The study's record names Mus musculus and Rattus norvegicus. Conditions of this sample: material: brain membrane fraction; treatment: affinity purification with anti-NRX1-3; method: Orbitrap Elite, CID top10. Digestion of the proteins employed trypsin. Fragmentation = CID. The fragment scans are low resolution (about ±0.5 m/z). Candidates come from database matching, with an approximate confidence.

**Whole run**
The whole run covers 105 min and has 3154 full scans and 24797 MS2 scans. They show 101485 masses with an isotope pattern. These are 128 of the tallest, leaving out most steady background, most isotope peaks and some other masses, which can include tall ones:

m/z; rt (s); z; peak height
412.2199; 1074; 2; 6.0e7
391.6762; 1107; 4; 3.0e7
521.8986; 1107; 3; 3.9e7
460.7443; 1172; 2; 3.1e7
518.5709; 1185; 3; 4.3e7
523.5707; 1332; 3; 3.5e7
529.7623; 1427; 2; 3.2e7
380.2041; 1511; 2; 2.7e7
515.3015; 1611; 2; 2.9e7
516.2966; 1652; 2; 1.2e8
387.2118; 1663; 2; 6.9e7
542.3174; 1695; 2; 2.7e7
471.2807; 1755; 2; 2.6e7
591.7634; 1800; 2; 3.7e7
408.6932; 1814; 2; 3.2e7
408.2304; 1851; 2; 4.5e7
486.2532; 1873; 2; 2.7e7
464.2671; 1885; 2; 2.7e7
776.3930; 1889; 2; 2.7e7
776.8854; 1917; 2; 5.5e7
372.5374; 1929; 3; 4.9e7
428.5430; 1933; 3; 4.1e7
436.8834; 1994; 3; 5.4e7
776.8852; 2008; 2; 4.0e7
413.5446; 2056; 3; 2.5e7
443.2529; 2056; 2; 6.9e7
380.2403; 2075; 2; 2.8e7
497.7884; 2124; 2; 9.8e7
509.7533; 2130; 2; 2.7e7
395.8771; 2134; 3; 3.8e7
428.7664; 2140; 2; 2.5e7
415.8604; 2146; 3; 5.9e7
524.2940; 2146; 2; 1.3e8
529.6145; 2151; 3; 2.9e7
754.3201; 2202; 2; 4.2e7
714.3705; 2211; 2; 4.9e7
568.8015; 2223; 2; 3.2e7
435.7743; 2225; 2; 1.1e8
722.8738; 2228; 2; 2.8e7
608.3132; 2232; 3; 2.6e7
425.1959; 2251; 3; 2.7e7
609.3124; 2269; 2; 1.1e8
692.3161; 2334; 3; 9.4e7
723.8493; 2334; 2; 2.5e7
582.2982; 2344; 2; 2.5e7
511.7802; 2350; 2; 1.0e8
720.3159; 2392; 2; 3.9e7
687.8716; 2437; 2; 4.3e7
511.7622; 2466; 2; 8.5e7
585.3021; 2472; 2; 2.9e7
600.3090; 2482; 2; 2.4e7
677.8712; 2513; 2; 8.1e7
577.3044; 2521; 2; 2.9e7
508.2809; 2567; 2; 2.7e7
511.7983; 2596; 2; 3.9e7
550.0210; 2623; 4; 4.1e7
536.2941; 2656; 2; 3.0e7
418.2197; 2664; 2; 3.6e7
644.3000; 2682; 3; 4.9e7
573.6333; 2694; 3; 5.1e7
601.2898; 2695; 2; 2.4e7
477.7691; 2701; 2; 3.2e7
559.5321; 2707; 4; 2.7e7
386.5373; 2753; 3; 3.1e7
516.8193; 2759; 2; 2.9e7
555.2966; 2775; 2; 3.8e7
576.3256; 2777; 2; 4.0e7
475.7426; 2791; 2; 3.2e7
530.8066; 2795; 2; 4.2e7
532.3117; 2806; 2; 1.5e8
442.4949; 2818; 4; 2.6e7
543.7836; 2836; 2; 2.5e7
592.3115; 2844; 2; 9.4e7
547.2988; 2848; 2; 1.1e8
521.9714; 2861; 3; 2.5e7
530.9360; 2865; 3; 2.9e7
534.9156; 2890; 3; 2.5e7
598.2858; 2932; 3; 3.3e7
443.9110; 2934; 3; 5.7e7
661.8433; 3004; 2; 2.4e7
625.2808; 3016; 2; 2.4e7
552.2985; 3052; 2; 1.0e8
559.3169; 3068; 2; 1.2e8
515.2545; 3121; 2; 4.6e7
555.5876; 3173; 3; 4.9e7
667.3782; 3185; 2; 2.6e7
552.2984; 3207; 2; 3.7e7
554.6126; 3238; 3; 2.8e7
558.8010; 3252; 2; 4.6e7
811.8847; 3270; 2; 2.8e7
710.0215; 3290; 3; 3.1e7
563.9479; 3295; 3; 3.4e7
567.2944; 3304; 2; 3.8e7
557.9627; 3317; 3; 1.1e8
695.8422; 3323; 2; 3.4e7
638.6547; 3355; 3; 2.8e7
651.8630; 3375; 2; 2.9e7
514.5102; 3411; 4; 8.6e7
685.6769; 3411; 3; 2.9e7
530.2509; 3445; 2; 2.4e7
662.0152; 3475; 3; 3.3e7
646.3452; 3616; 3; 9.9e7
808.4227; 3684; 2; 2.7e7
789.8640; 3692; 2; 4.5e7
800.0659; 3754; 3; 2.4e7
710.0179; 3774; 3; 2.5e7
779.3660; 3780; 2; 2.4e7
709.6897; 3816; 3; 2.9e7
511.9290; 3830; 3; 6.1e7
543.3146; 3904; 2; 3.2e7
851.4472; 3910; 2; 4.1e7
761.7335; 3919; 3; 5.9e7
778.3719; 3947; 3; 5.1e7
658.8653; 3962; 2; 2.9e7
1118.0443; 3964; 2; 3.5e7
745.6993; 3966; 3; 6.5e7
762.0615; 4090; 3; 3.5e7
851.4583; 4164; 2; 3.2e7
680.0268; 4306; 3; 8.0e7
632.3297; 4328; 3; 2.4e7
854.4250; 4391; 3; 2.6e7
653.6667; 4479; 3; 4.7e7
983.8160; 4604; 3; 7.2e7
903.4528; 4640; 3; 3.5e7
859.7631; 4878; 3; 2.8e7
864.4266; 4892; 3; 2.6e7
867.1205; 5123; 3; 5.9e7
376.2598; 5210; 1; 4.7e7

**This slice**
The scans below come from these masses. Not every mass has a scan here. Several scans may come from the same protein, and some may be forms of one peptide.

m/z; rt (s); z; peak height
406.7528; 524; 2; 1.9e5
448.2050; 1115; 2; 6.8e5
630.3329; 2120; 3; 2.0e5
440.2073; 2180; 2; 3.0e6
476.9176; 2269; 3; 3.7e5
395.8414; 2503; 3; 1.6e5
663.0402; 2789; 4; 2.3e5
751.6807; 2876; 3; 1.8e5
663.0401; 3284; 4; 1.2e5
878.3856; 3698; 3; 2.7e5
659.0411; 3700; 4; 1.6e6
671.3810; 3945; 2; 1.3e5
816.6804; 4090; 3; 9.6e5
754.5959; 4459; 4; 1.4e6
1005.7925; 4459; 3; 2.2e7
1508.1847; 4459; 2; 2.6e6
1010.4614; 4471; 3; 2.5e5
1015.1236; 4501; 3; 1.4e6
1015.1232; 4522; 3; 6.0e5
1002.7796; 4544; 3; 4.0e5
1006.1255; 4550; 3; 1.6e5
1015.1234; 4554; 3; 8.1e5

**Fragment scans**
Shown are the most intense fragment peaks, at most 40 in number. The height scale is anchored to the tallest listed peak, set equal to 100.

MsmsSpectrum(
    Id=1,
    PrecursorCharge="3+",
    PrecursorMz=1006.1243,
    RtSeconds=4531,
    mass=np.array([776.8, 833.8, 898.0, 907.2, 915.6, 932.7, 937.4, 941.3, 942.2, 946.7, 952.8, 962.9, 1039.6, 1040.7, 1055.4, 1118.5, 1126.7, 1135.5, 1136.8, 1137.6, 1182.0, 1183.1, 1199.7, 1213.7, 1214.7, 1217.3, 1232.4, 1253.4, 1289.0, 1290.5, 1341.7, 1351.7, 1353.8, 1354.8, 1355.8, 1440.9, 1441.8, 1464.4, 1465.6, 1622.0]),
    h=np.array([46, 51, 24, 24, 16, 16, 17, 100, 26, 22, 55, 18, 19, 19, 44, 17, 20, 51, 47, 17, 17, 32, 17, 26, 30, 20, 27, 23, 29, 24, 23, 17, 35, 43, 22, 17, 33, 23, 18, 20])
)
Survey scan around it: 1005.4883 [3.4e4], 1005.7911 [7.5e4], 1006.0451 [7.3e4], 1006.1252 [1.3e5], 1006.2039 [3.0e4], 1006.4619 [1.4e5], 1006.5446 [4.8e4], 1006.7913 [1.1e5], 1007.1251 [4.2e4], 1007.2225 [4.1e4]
Leading candidate: GSEYFC[Carbamidomethyl]YDLSQN[Deamidated]PIQSSSDEITLSFK [tentative, 55%]; else GSEYFC[Carbamidomethyl]YDLSQ[Deamidated]NPIQSSSDEITLSFK [doubtful, 20%]; else GSEYFC[Carbamidomethyl]YDLSQNPIQ[Deamidated]SSSDEITLSFK [doubtful, 15%]
What each peak is under the best match: 776.8 is y14++ | 833.8 is y15++ | 898.0 is y16++ | 932.7 is y17-H2O++ | 941.3 is y17++ | 1039.6 is y9+ | 1055.4 is y19++ | 1126.7 is y10+ | 1135.5 is b9+ | 1213.7 is y11+ | 1217.3 is y21++ | 1290.5 is y22++ | 1341.7 is y12+

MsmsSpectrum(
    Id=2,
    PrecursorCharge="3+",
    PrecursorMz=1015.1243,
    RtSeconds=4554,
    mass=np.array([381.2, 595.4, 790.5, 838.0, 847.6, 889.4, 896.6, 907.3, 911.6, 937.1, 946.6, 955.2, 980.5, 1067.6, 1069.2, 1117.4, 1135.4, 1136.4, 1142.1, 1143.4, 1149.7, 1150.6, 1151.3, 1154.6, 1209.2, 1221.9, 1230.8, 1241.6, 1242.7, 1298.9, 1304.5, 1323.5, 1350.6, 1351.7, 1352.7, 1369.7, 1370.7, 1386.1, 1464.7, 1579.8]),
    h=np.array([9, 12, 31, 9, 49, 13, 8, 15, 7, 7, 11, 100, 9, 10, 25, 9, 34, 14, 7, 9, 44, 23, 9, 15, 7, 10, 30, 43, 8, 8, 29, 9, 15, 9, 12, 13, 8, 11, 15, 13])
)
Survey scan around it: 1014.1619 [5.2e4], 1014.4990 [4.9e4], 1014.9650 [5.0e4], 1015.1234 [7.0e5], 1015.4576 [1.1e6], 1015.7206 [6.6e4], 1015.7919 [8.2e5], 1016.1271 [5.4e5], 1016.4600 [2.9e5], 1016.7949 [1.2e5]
Leading candidate: GSEYFC[Carbamidomethyl]YDLSQNPIQSSS[Formyl]DEITLSFK [doubtful, 35%]; else GSEYFC[Carbamidomethyl]YDLSQNPIQSSSDEIT[Formyl]LSFK [doubtful, 20%]; else GSEYFC[Carbamidomethyl]YDLSQNPIQSSSDEITLS[Formyl]FK [doubtful, 15%]; else GSEYFC[Carbamidomethyl]YDLSQNPIQSS[Formyl]SDEITLSFK [doubtful, 5%]
What each peak is under the best match: 381.2 is y3+ | 595.4 is y5+ | 790.5 is y14++ | 838.0 is b14++ | 847.6 is y15++ | 889.4 is b7-H2O+ | 907.3 is b7+ | 911.6 is y16++ | 955.2 is y17++ | 1067.6 is y9+ | 1069.2 is y19++ | 1117.4 is b9-H2O+ | 1135.4 is b9+ | 1136.4 is b9+ isotope | 1154.6 is y10+ | 1221.9 is y21-H2O++ | 1230.8 is y21++ | 1241.6 is y11+ | 1242.7 is y11+ isotope | 1304.5 is y22++ | 1350.6 is b11+ | 1352.7 is y12-NH3+ | 1369.7 is y12+ | 1370.7 is y12+ isotope | 1386.1 is y23++ | 1464.7 is b12+ | 1579.8 is y14+

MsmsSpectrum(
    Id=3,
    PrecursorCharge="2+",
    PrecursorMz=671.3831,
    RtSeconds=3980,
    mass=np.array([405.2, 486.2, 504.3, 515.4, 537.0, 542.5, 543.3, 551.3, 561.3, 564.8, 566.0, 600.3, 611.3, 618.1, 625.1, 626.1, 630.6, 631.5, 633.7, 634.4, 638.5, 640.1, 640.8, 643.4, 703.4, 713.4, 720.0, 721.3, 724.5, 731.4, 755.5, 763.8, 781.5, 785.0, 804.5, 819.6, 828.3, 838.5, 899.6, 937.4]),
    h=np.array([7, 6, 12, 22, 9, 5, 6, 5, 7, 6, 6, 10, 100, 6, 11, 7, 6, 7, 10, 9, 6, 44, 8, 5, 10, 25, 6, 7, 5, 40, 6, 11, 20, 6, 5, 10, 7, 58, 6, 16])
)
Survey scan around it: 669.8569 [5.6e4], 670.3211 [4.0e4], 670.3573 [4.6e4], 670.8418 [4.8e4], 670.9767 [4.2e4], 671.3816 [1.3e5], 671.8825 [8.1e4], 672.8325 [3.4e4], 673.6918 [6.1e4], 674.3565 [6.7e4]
Leading candidate: SGLFVGGLPPELR [confident, 99%]
What each peak is: 405.2 is b4+ | 486.2 is b5-H2O+ | 504.3 is b5+ | 543.3 is b6-H2O+ | 561.3 is b6+ | 600.3 is b7-H2O+ | 611.3 is y5+ | 703.4 is a8+ | 713.4 is b8-H2O+ | 724.5 is y6+ | 731.4 is b8+ | 781.5 is y7+ | 838.5 is y8+ | 937.4 is y9+

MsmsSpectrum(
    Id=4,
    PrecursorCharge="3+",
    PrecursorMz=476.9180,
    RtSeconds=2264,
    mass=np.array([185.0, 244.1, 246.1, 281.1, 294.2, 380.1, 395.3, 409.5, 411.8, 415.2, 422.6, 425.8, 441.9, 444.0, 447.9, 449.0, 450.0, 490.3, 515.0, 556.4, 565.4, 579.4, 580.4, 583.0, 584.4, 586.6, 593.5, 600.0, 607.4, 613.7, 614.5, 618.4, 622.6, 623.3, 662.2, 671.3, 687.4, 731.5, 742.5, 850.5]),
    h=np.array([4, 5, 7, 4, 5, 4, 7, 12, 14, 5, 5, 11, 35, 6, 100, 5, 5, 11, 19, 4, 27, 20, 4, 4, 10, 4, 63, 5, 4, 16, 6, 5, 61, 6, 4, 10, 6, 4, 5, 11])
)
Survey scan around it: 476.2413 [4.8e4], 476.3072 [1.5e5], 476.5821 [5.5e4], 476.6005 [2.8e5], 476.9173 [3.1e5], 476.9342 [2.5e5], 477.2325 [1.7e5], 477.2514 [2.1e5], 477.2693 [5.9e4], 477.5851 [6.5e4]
Leading candidate: SK[Formyl]GKEEYIATFK [tentative, 45%]; else S[Formyl]KGKEEYIATFK [doubtful, 25%]; else [Formyl]-SKGKEEYIATFK [doubtful, 15%]
What each peak is under the best match: 244.1 is b2+ | 294.2 is y2+ | 395.3 is y3+ | 425.8 is b7++ | 447.9 is y11+++ | 579.4 is y5+ | 580.4 is y5+ isotope | 584.4 is y10-H2O++ | 593.5 is y10++ | 671.3 is y11++ | 687.4 is b6+ | 742.5 is y6+ | 850.5 is b7+

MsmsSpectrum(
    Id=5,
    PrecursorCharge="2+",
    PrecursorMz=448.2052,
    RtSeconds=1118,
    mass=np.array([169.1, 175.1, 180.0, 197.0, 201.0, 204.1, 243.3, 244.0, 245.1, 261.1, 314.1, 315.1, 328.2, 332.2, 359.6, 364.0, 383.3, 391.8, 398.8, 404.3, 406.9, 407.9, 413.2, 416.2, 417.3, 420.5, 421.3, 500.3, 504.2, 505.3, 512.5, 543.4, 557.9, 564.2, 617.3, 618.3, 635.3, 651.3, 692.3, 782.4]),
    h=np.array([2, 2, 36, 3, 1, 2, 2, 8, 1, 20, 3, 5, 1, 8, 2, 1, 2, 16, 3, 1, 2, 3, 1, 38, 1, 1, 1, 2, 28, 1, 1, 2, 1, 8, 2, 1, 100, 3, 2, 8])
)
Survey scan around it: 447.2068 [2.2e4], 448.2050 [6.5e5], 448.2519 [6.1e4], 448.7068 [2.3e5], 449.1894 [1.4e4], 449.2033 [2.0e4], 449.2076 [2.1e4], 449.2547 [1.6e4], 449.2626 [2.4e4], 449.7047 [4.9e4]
Leading candidate: LM[Oxidation]MGDQGK [confident, 99%]
What each peak is: 204.1 is y2+ | 261.1 is b2+ | 314.1 is y3-H2O+ | 315.1 is y3-NH3+ | 332.2 is y3+ | 391.8 is y7++ | 504.2 is y5+ | 505.3 is y5+ isotope | 564.2 is b5+ | 635.3 is y6+ | 782.4 is y7+

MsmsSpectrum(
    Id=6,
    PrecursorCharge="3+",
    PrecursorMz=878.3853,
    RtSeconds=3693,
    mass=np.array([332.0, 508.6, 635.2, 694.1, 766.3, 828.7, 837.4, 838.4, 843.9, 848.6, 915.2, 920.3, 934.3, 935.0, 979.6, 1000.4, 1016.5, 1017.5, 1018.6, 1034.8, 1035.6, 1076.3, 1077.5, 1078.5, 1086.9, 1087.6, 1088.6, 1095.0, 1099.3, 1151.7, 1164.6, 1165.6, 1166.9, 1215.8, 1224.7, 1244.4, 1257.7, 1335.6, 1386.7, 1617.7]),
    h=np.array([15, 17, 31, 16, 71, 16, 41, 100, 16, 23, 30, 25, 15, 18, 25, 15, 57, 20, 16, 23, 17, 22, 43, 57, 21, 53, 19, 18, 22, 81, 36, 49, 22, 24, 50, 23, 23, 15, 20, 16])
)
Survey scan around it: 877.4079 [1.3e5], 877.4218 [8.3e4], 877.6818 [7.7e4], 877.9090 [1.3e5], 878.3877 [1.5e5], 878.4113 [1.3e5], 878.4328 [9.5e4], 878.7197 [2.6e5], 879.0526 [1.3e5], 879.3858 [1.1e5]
Leading candidate: GKDC[Carbamidomethyl]SQEDNNVEGLAHLMMGDQGK [confident, 99%]
What each peak is: 332.0 is y3+ | 635.2 is y6+ | 694.1 is y13++ | 766.3 is y7+ | 848.6 is y16-H2O++ | 915.2 is y17++ | 920.3 is b8+ | 934.3 is b17++ | 979.6 is y18++ | 1000.4 is b18++ | 1016.5 is y9+ | 1017.5 is y9+ isotope | 1086.9 is y20++ | 1087.6 is y10+ | 1088.6 is y10+ isotope | 1151.7 is b21++ | 1166.9 is y21++ | 1215.8 is b22++ or y22-H2O++ | 1224.7 is y22++ | 1244.4 is b23++ | 1257.7 is y12+ | 1386.7 is y13+ | 1617.7 is b15+

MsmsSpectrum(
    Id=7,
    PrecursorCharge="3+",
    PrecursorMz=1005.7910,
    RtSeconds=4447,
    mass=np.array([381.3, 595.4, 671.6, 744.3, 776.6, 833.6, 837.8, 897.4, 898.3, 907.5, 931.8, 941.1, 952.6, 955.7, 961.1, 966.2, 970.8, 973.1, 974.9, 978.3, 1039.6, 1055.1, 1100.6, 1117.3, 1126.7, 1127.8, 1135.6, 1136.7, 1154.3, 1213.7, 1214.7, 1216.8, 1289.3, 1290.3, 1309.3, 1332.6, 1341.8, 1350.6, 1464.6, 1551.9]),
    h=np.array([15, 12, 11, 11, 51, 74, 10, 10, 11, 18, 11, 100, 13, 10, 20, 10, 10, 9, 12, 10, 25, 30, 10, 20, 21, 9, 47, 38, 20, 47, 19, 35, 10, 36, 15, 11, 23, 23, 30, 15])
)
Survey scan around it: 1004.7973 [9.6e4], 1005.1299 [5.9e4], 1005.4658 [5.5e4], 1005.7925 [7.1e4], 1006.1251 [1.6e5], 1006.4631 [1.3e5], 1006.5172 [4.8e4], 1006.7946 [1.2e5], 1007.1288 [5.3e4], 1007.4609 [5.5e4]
Leading candidate: GSEYFC[Carbamidomethyl]YDLSQNPIQSSSDEITLSFK [confident, 99%]
What each peak is: 381.3 is y3+ | 595.4 is y5+ | 671.6 is y12++ | 744.3 is b6+ | 776.6 is y14++ | 833.6 is y15++ | 897.4 is y16++ | 907.5 is b7+ | 941.1 is y17++ | 952.6 is y8+ | 1039.6 is y9+ | 1055.1 is y19++ | 1126.7 is y10+ | 1127.8 is y10+ isotope | 1135.6 is b9+ | 1213.7 is y11+ | 1214.7 is y11+ isotope | 1216.8 is y21++ | 1290.3 is y22++ | 1309.3 is b23-H2O++ | 1332.6 is b11-H2O+ | 1341.8 is y12+ | 1350.6 is b11+ | 1464.6 is b12+ | 1551.9 is y14+

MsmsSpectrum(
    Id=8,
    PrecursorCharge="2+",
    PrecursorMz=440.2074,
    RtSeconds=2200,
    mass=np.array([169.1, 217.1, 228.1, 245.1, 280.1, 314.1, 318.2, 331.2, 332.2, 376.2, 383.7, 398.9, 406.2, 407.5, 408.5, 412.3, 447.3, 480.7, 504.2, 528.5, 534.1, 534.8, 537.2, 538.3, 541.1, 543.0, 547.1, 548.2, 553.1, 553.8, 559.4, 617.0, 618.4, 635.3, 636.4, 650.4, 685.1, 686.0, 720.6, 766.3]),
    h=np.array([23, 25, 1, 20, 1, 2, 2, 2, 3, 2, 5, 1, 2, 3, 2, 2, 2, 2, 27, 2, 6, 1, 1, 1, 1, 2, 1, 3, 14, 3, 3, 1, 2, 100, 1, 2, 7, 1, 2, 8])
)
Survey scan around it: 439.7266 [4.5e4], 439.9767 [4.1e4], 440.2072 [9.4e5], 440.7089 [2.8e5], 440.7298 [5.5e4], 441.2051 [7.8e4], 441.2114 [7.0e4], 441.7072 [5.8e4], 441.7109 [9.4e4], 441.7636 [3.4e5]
Relative to scan 5, the neutral mass is about 16.00 Da lighter. Recurring here: scan 5's y3+, y5+ and y6+. Shifted by that mass, divided by the ion's charge: scan 5's b2+ to 245.1, b5+ to 548.2, y7+ to 766.3, y7++ to 383.7.
Leading candidate: LMMGDQGK [confident, 99%]
What each peak is: 217.1 is a2+ | 245.1 is b2+ | 332.2 is y3+ | 376.2 is b3+ | 383.7 is y7++ | 504.2 is y5+ | 548.2 is b5+ | 618.4 is y6-NH3+ | 635.3 is y6+ | 636.4 is y6+ isotope | 766.3 is y7+

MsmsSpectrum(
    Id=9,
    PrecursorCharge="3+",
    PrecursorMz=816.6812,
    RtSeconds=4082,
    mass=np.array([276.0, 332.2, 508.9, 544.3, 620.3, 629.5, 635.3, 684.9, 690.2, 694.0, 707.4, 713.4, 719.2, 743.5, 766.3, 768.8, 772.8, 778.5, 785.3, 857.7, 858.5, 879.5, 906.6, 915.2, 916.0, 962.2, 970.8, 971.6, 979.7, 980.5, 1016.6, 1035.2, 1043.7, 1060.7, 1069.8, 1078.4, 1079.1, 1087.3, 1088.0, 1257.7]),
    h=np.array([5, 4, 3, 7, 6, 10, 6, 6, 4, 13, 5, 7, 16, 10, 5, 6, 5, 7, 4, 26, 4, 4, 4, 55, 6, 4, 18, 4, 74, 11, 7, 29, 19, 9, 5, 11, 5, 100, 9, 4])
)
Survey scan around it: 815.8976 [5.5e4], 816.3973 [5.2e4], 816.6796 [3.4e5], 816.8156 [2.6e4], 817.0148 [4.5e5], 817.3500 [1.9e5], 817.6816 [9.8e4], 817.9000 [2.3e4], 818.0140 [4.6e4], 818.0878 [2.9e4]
Against scan 6, the neutral mass is about 185.11 Da lighter. The peaks in common include scan 6's y6+, y7+, y9+, y12+, y13++, y17++, y18++ and y20++.
Leading candidate: DC[Carbamidomethyl]SQEDNNVEGLAHLMMGDQGK [confident, 99%]
What each peak is: 276.0 is b2+ | 332.2 is y3+ | 508.9 is y9++ | 544.3 is y10++ | 620.3 is b5+ | 629.5 is y12++ | 635.3 is y6+ | 684.9 is y13-H2O++ | 694.0 is y13++ | 719.2 is y20-H2O+++ | 743.5 is y14++ | 766.3 is y7+ | 778.5 is y21+++ | 785.3 is b14++ | 857.7 is y16++ | 879.5 is y8+ | 915.2 is y17++ | 970.8 is y18-H2O++ or y18-NH3++ | 979.7 is y18++ | 1016.6 is y9+ | 1043.7 is y19++ | 1078.4 is y20-H2O++ or y20-NH3++ | 1087.3 is y20++ | 1257.7 is y12+

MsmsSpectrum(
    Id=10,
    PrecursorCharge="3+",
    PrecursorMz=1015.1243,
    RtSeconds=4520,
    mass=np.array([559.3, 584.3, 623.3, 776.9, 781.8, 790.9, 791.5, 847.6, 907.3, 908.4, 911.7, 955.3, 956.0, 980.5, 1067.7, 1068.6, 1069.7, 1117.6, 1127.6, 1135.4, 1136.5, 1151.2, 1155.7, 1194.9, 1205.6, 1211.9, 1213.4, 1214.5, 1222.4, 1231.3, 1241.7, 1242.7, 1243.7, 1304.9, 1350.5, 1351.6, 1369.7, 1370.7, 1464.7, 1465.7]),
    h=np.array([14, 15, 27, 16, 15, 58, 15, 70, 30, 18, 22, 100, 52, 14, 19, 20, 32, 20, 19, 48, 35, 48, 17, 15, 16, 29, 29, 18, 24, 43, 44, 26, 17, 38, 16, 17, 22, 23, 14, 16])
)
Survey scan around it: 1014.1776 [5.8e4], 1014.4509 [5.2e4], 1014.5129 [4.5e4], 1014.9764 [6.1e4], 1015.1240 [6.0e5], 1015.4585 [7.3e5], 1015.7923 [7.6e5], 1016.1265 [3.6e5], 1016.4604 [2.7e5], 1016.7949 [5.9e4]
Leading candidate: GSEYFC[Carbamidomethyl]YDLSQNPIQSSSDEITLS[Formyl]FK [doubtful, 25%]; else GSEYFC[Carbamidomethyl]YDLSQNPIQSSSDEIT[Formyl]LSFK [doubtful, 10%]
What each peak is under the best match: 584.3 is b5+ | 623.3 is y5+ | 790.9 is y14++ | 847.6 is y15++ | 907.3 is b7+ | 908.4 is b7+ isotope | 911.7 is y16++ | 955.3 is y17++ | 980.5 is y8+ | 1067.7 is y9+ | 1135.4 is b9+ | 1136.5 is b9+ isotope | 1241.7 is y11+ | 1242.7 is y11+ isotope | 1350.5 is b11+ | 1351.6 is y12-H2O+ | 1369.7 is y12+ | 1370.7 is y12+ isotope | 1464.7 is b12+ | 1465.7 is y13-NH3+

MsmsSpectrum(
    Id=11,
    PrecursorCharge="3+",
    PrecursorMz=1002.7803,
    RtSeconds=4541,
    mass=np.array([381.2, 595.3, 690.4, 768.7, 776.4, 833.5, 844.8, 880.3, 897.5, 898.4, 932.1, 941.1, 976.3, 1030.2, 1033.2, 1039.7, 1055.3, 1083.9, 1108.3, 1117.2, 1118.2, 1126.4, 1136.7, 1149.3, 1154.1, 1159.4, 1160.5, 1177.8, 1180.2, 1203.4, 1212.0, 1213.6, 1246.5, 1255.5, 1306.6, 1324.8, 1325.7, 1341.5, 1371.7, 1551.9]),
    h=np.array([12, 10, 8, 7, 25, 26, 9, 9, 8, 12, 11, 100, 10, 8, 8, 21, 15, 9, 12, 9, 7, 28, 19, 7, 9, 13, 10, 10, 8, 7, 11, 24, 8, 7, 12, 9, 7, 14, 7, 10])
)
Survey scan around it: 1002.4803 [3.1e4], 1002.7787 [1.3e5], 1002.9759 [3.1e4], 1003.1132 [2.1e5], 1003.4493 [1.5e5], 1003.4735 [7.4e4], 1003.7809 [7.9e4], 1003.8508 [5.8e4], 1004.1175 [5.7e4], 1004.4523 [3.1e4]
Leading candidate: GSEYFC[Trioxidation]YDLSQNPIQSSSDEITLSFK [doubtful, 35%]
What each peak is: 381.2 is y3+ | 595.3 is y5+ | 690.4 is y6-H2O+ | 776.4 is y14++ | 833.5 is b14++ or y15++ | 880.3 is b7-H2O+ | 898.4 is b7+ | 932.1 is b16-H2O++ or y17-H2O++ | 941.1 is y17++ or b16++ | 1039.7 is y9+ | 1055.3 is y19++ | 1108.3 is b9-H2O+ | 1126.4 is b9+ or y10+ | 1136.7 is y20++ | 1212.0 is y21++ | 1213.6 is y11+ or b10+ | 1341.5 is b11+ or y12+ | 1551.9 is y14+

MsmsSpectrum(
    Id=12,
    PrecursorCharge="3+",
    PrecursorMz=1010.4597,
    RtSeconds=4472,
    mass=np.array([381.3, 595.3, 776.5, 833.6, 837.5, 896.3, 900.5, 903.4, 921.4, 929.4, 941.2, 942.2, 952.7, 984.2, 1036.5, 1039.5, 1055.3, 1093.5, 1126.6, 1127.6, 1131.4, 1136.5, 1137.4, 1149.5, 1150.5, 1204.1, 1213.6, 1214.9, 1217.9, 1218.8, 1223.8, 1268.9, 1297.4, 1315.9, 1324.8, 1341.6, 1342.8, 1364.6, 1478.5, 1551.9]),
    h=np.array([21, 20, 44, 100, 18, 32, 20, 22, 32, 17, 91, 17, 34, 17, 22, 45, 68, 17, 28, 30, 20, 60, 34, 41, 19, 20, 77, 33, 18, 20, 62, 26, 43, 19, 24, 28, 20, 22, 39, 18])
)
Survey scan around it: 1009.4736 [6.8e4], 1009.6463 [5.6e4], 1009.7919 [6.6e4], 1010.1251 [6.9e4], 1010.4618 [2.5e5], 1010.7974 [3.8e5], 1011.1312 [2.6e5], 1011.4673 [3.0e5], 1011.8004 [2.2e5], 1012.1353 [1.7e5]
Against scan 7, this peptide measures about 14.01 Da heavier. Shared peaks include scan 7's y10+, y11+, y12+, y14+, y14++, y15++, y17++ and y19++. Shifted by that mass, divided by the ion's charge: that scan's b7+ to 921.4, b9+ to 1149.5, b11+ to 1364.6, b12+ to 1478.5, y21++ to 1223.8.
Leading candidate: GSEYFC[Propionamide]YDLSQNPIQSSSDEITLSFK [fairly confident, 85%]
What each peak is: 381.3 is y3+ | 595.3 is y5+ | 776.5 is y14++ | 833.6 is y15++ | 837.5 is y7+ | 903.4 is b7-H2O+ | 921.4 is b7+ | 941.2 is y17++ | 952.7 is b16++ or y8+ | 1036.5 is b8+ | 1039.5 is y9+ or b18++ | 1055.3 is y19++ | 1126.6 is y10+ | 1127.6 is y20-H2O++ | 1136.5 is y20++ | 1149.5 is b9+ | 1150.5 is b9+ isotope | 1213.6 is y11+ | 1217.9 is b21++ | 1223.8 is y21++ | 1268.9 is b22++ | 1297.4 is y22++ | 1341.6 is y12+ | 1342.8 is y12+ isotope | 1364.6 is b11+ | 1478.5 is b12+ | 1551.9 is y14+

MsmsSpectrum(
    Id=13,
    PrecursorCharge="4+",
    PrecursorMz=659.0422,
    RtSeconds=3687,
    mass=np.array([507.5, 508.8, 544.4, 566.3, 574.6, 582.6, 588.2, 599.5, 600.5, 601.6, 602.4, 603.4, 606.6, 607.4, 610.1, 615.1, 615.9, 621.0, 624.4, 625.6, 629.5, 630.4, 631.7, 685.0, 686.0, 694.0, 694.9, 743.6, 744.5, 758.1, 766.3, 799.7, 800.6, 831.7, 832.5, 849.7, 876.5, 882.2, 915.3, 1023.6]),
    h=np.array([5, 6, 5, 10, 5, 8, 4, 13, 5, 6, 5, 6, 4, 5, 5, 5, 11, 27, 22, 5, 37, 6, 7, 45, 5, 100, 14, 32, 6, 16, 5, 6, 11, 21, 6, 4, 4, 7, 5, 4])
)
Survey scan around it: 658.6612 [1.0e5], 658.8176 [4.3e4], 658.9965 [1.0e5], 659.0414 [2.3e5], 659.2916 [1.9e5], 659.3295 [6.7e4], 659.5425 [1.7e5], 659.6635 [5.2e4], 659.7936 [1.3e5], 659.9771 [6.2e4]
Compared with scan 9, the neutral mass is about 185.12 Da heavier. The peaks in common include scan 9's y7+, y12++, y13++ and y14++.
Leading candidate: GKDC[Carbamidomethyl]SQEDNNVEGLAHLMMGDQGK [fairly confident, 90%]
What each peak is: 624.4 is b11++ | 629.5 is y12++ | 685.0 is y13-H2O++ | 694.0 is y13++ | 743.6 is y14++ | 766.3 is y7+ | 800.6 is y15++ or b15-H2O++

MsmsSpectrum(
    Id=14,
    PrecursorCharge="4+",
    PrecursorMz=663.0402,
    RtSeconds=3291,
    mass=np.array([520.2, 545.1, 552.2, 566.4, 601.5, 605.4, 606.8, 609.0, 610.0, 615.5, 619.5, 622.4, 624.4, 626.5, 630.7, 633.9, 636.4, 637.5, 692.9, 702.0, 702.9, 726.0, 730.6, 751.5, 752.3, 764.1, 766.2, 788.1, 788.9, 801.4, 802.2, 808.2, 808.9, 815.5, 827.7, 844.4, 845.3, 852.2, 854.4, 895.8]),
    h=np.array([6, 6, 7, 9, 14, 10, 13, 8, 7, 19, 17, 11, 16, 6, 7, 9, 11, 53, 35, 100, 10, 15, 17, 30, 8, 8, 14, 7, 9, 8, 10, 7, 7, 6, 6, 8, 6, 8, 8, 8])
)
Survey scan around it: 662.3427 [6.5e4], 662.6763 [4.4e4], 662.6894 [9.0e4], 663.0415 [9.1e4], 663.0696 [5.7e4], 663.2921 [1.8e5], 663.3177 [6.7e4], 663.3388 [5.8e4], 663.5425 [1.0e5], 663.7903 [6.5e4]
Leading candidate: GKDC[Carbamidomethyl]SQEDNNVEGLAHLM[Oxidation]MGDQGK [tentative, 45%]; else GKDC[Carbamidomethyl]SQEDNNVEGLAHLMM[Oxidation]GDQGK [tentative, 45%]
What each peak is under the best match: 624.4 is b11++ | 637.5 is y12++ | 692.9 is y13-H2O++ | 702.0 is y13++ | 730.6 is y20+++ | 751.5 is y14++

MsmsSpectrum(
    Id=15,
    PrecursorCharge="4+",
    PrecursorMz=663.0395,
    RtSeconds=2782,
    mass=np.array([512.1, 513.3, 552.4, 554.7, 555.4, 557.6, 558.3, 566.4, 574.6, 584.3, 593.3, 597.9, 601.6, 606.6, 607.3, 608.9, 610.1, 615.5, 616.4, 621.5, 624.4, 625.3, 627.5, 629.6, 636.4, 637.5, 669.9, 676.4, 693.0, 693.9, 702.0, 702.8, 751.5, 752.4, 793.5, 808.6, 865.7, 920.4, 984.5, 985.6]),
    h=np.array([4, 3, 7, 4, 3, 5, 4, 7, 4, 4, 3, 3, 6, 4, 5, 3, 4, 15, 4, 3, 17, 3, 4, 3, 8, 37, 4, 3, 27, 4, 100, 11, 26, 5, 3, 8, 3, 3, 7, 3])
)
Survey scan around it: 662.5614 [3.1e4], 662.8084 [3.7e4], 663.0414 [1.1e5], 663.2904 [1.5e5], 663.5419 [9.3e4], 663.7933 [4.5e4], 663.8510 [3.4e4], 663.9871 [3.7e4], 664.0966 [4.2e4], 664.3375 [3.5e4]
Leading candidate: GKDC[Carbamidomethyl]SQEDNNVEGLAHLM[Oxidation]MGDQGK [tentative, 45%]; else GKDC[Carbamidomethyl]SQEDNNVEGLAHLMM[Oxidation]GDQGK [tentative, 40%]
What each peak is under the best match: 615.5 is b11-H2O++ or y17+++ | 624.4 is b11++ | 637.5 is y12++ | 676.4 is b6+ | 693.0 is y13-H2O++ | 702.0 is y13++ | 751.5 is y14++ | 808.6 is y15++ | 920.4 is b8+

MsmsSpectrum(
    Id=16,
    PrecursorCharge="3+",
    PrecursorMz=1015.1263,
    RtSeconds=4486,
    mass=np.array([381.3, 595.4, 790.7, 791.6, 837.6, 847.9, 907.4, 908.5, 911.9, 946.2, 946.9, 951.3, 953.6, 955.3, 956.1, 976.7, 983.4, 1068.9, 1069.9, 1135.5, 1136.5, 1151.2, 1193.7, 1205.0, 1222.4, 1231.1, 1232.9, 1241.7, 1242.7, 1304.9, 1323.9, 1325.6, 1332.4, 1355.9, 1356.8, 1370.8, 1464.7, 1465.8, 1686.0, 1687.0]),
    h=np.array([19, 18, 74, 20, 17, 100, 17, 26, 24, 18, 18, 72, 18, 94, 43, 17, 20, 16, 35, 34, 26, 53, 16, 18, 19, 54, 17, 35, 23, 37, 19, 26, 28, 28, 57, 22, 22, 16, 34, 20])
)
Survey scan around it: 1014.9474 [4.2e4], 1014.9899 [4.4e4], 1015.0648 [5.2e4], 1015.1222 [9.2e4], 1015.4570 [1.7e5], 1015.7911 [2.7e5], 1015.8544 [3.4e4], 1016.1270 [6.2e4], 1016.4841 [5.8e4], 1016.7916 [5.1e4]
Leading candidate: GSEYFC[Carbamidomethyl]YDLSQNPIQSS[Formyl]SDEITLSFK [doubtful, 15%]; else GSEYFC[Carbamidomethyl]YDLSQNPIQSSS[Formyl]DEITLSFK [doubtful, 15%]; else GSEYFC[Carbamidomethyl]YDLSQNPIQS[Formyl]SSDEITLSFK [doubtful, 5%]
What each peak is under the best match: 381.3 is y3+ | 595.4 is y5+ | 790.7 is y14++ | 837.6 is y7+ | 847.9 is y15++ | 907.4 is b7+ | 911.9 is y16++ | 955.3 is y17++ | 1068.9 is y19++ | 1135.5 is b9+ | 1136.5 is b9+ isotope | 1222.4 is b10+ or y21-NH3++ | 1241.7 is y11+ | 1242.7 is y11+ isotope | 1332.4 is b23++ | 1464.7 is b12+ | 1465.8 is b12+ isotope

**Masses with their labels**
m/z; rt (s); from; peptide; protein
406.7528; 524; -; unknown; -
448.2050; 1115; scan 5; LM[Oxidation]MGDQGK; Nrxn1
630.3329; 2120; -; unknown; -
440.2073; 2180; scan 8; LMMGDQGK; Nrxn1
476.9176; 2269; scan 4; SK[Formyl]GKEEYIATFK (site uncertain); Nrxn1
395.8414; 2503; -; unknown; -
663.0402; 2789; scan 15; GKDC[Carbamidomethyl]SQEDNNVEGLAHLM[Oxidation]MGDQGK (site uncertain); Nrxn1
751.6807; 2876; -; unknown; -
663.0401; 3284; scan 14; GKDC[Carbamidomethyl]SQEDNNVEGLAHLM[Oxidation]MGDQGK (site uncertain); Nrxn1
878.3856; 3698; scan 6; GKDC[Carbamidomethyl]SQEDNNVEGLAHLMMGDQGK; Nrxn1
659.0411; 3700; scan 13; GKDC[Carbamidomethyl]SQEDNNVEGLAHLMMGDQGK; Nrxn1
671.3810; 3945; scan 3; SGLFVGGLPPELR; Nrxn1
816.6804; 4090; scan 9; DC[Carbamidomethyl]SQEDNNVEGLAHLMMGDQGK; Nrxn1
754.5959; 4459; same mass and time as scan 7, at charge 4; GSEYFC[Carbamidomethyl]YDLSQNPIQSSSDEITLSFK; Nrxn1
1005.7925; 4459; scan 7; GSEYFC[Carbamidomethyl]YDLSQNPIQSSSDEITLSFK; Nrxn1
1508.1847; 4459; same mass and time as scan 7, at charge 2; GSEYFC[Carbamidomethyl]YDLSQNPIQSSSDEITLSFK; Nrxn1
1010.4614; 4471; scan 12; GSEYFC[Propionamide]YDLSQNPIQSSSDEITLSFK; Nrxn1
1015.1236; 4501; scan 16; GSEYFC[Carbamidomethyl]YDLSQNPIQSS[Formyl]SDEITLSFK (only a guess); Nrxn1, if the peptide is right
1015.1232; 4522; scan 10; GSEYFC[Carbamidomethyl]YDLSQNPIQSSSDEITLS[Formyl]FK (only a guess); Nrxn1, if the peptide is right
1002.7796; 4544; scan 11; GSEYFC[Trioxidation]YDLSQNPIQSSSDEITLSFK (only a guess); Nrxn1, if the peptide is right
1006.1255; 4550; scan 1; GSEYFC[Carbamidomethyl]YDLSQN[Deamidated]PIQSSSDEITLSFK (site uncertain); Nrxn1
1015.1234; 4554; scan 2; GSEYFC[Carbamidomethyl]YDLSQNPIQSSS[Formyl]DEITLSFK (only a guess); Nrxn1, if the peptide is right

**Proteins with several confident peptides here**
- Scans 1, 3, 4, 5, 6, 7, 8, 9, 12, 13, 14 and 15: 6 peptides of Neurexin-1 (Nrxn1, Q9CS84). These scans cover residues 151-163 and 252-313 of its 1514 residues. Scans 2, 10, 11 and 16 may belong here too.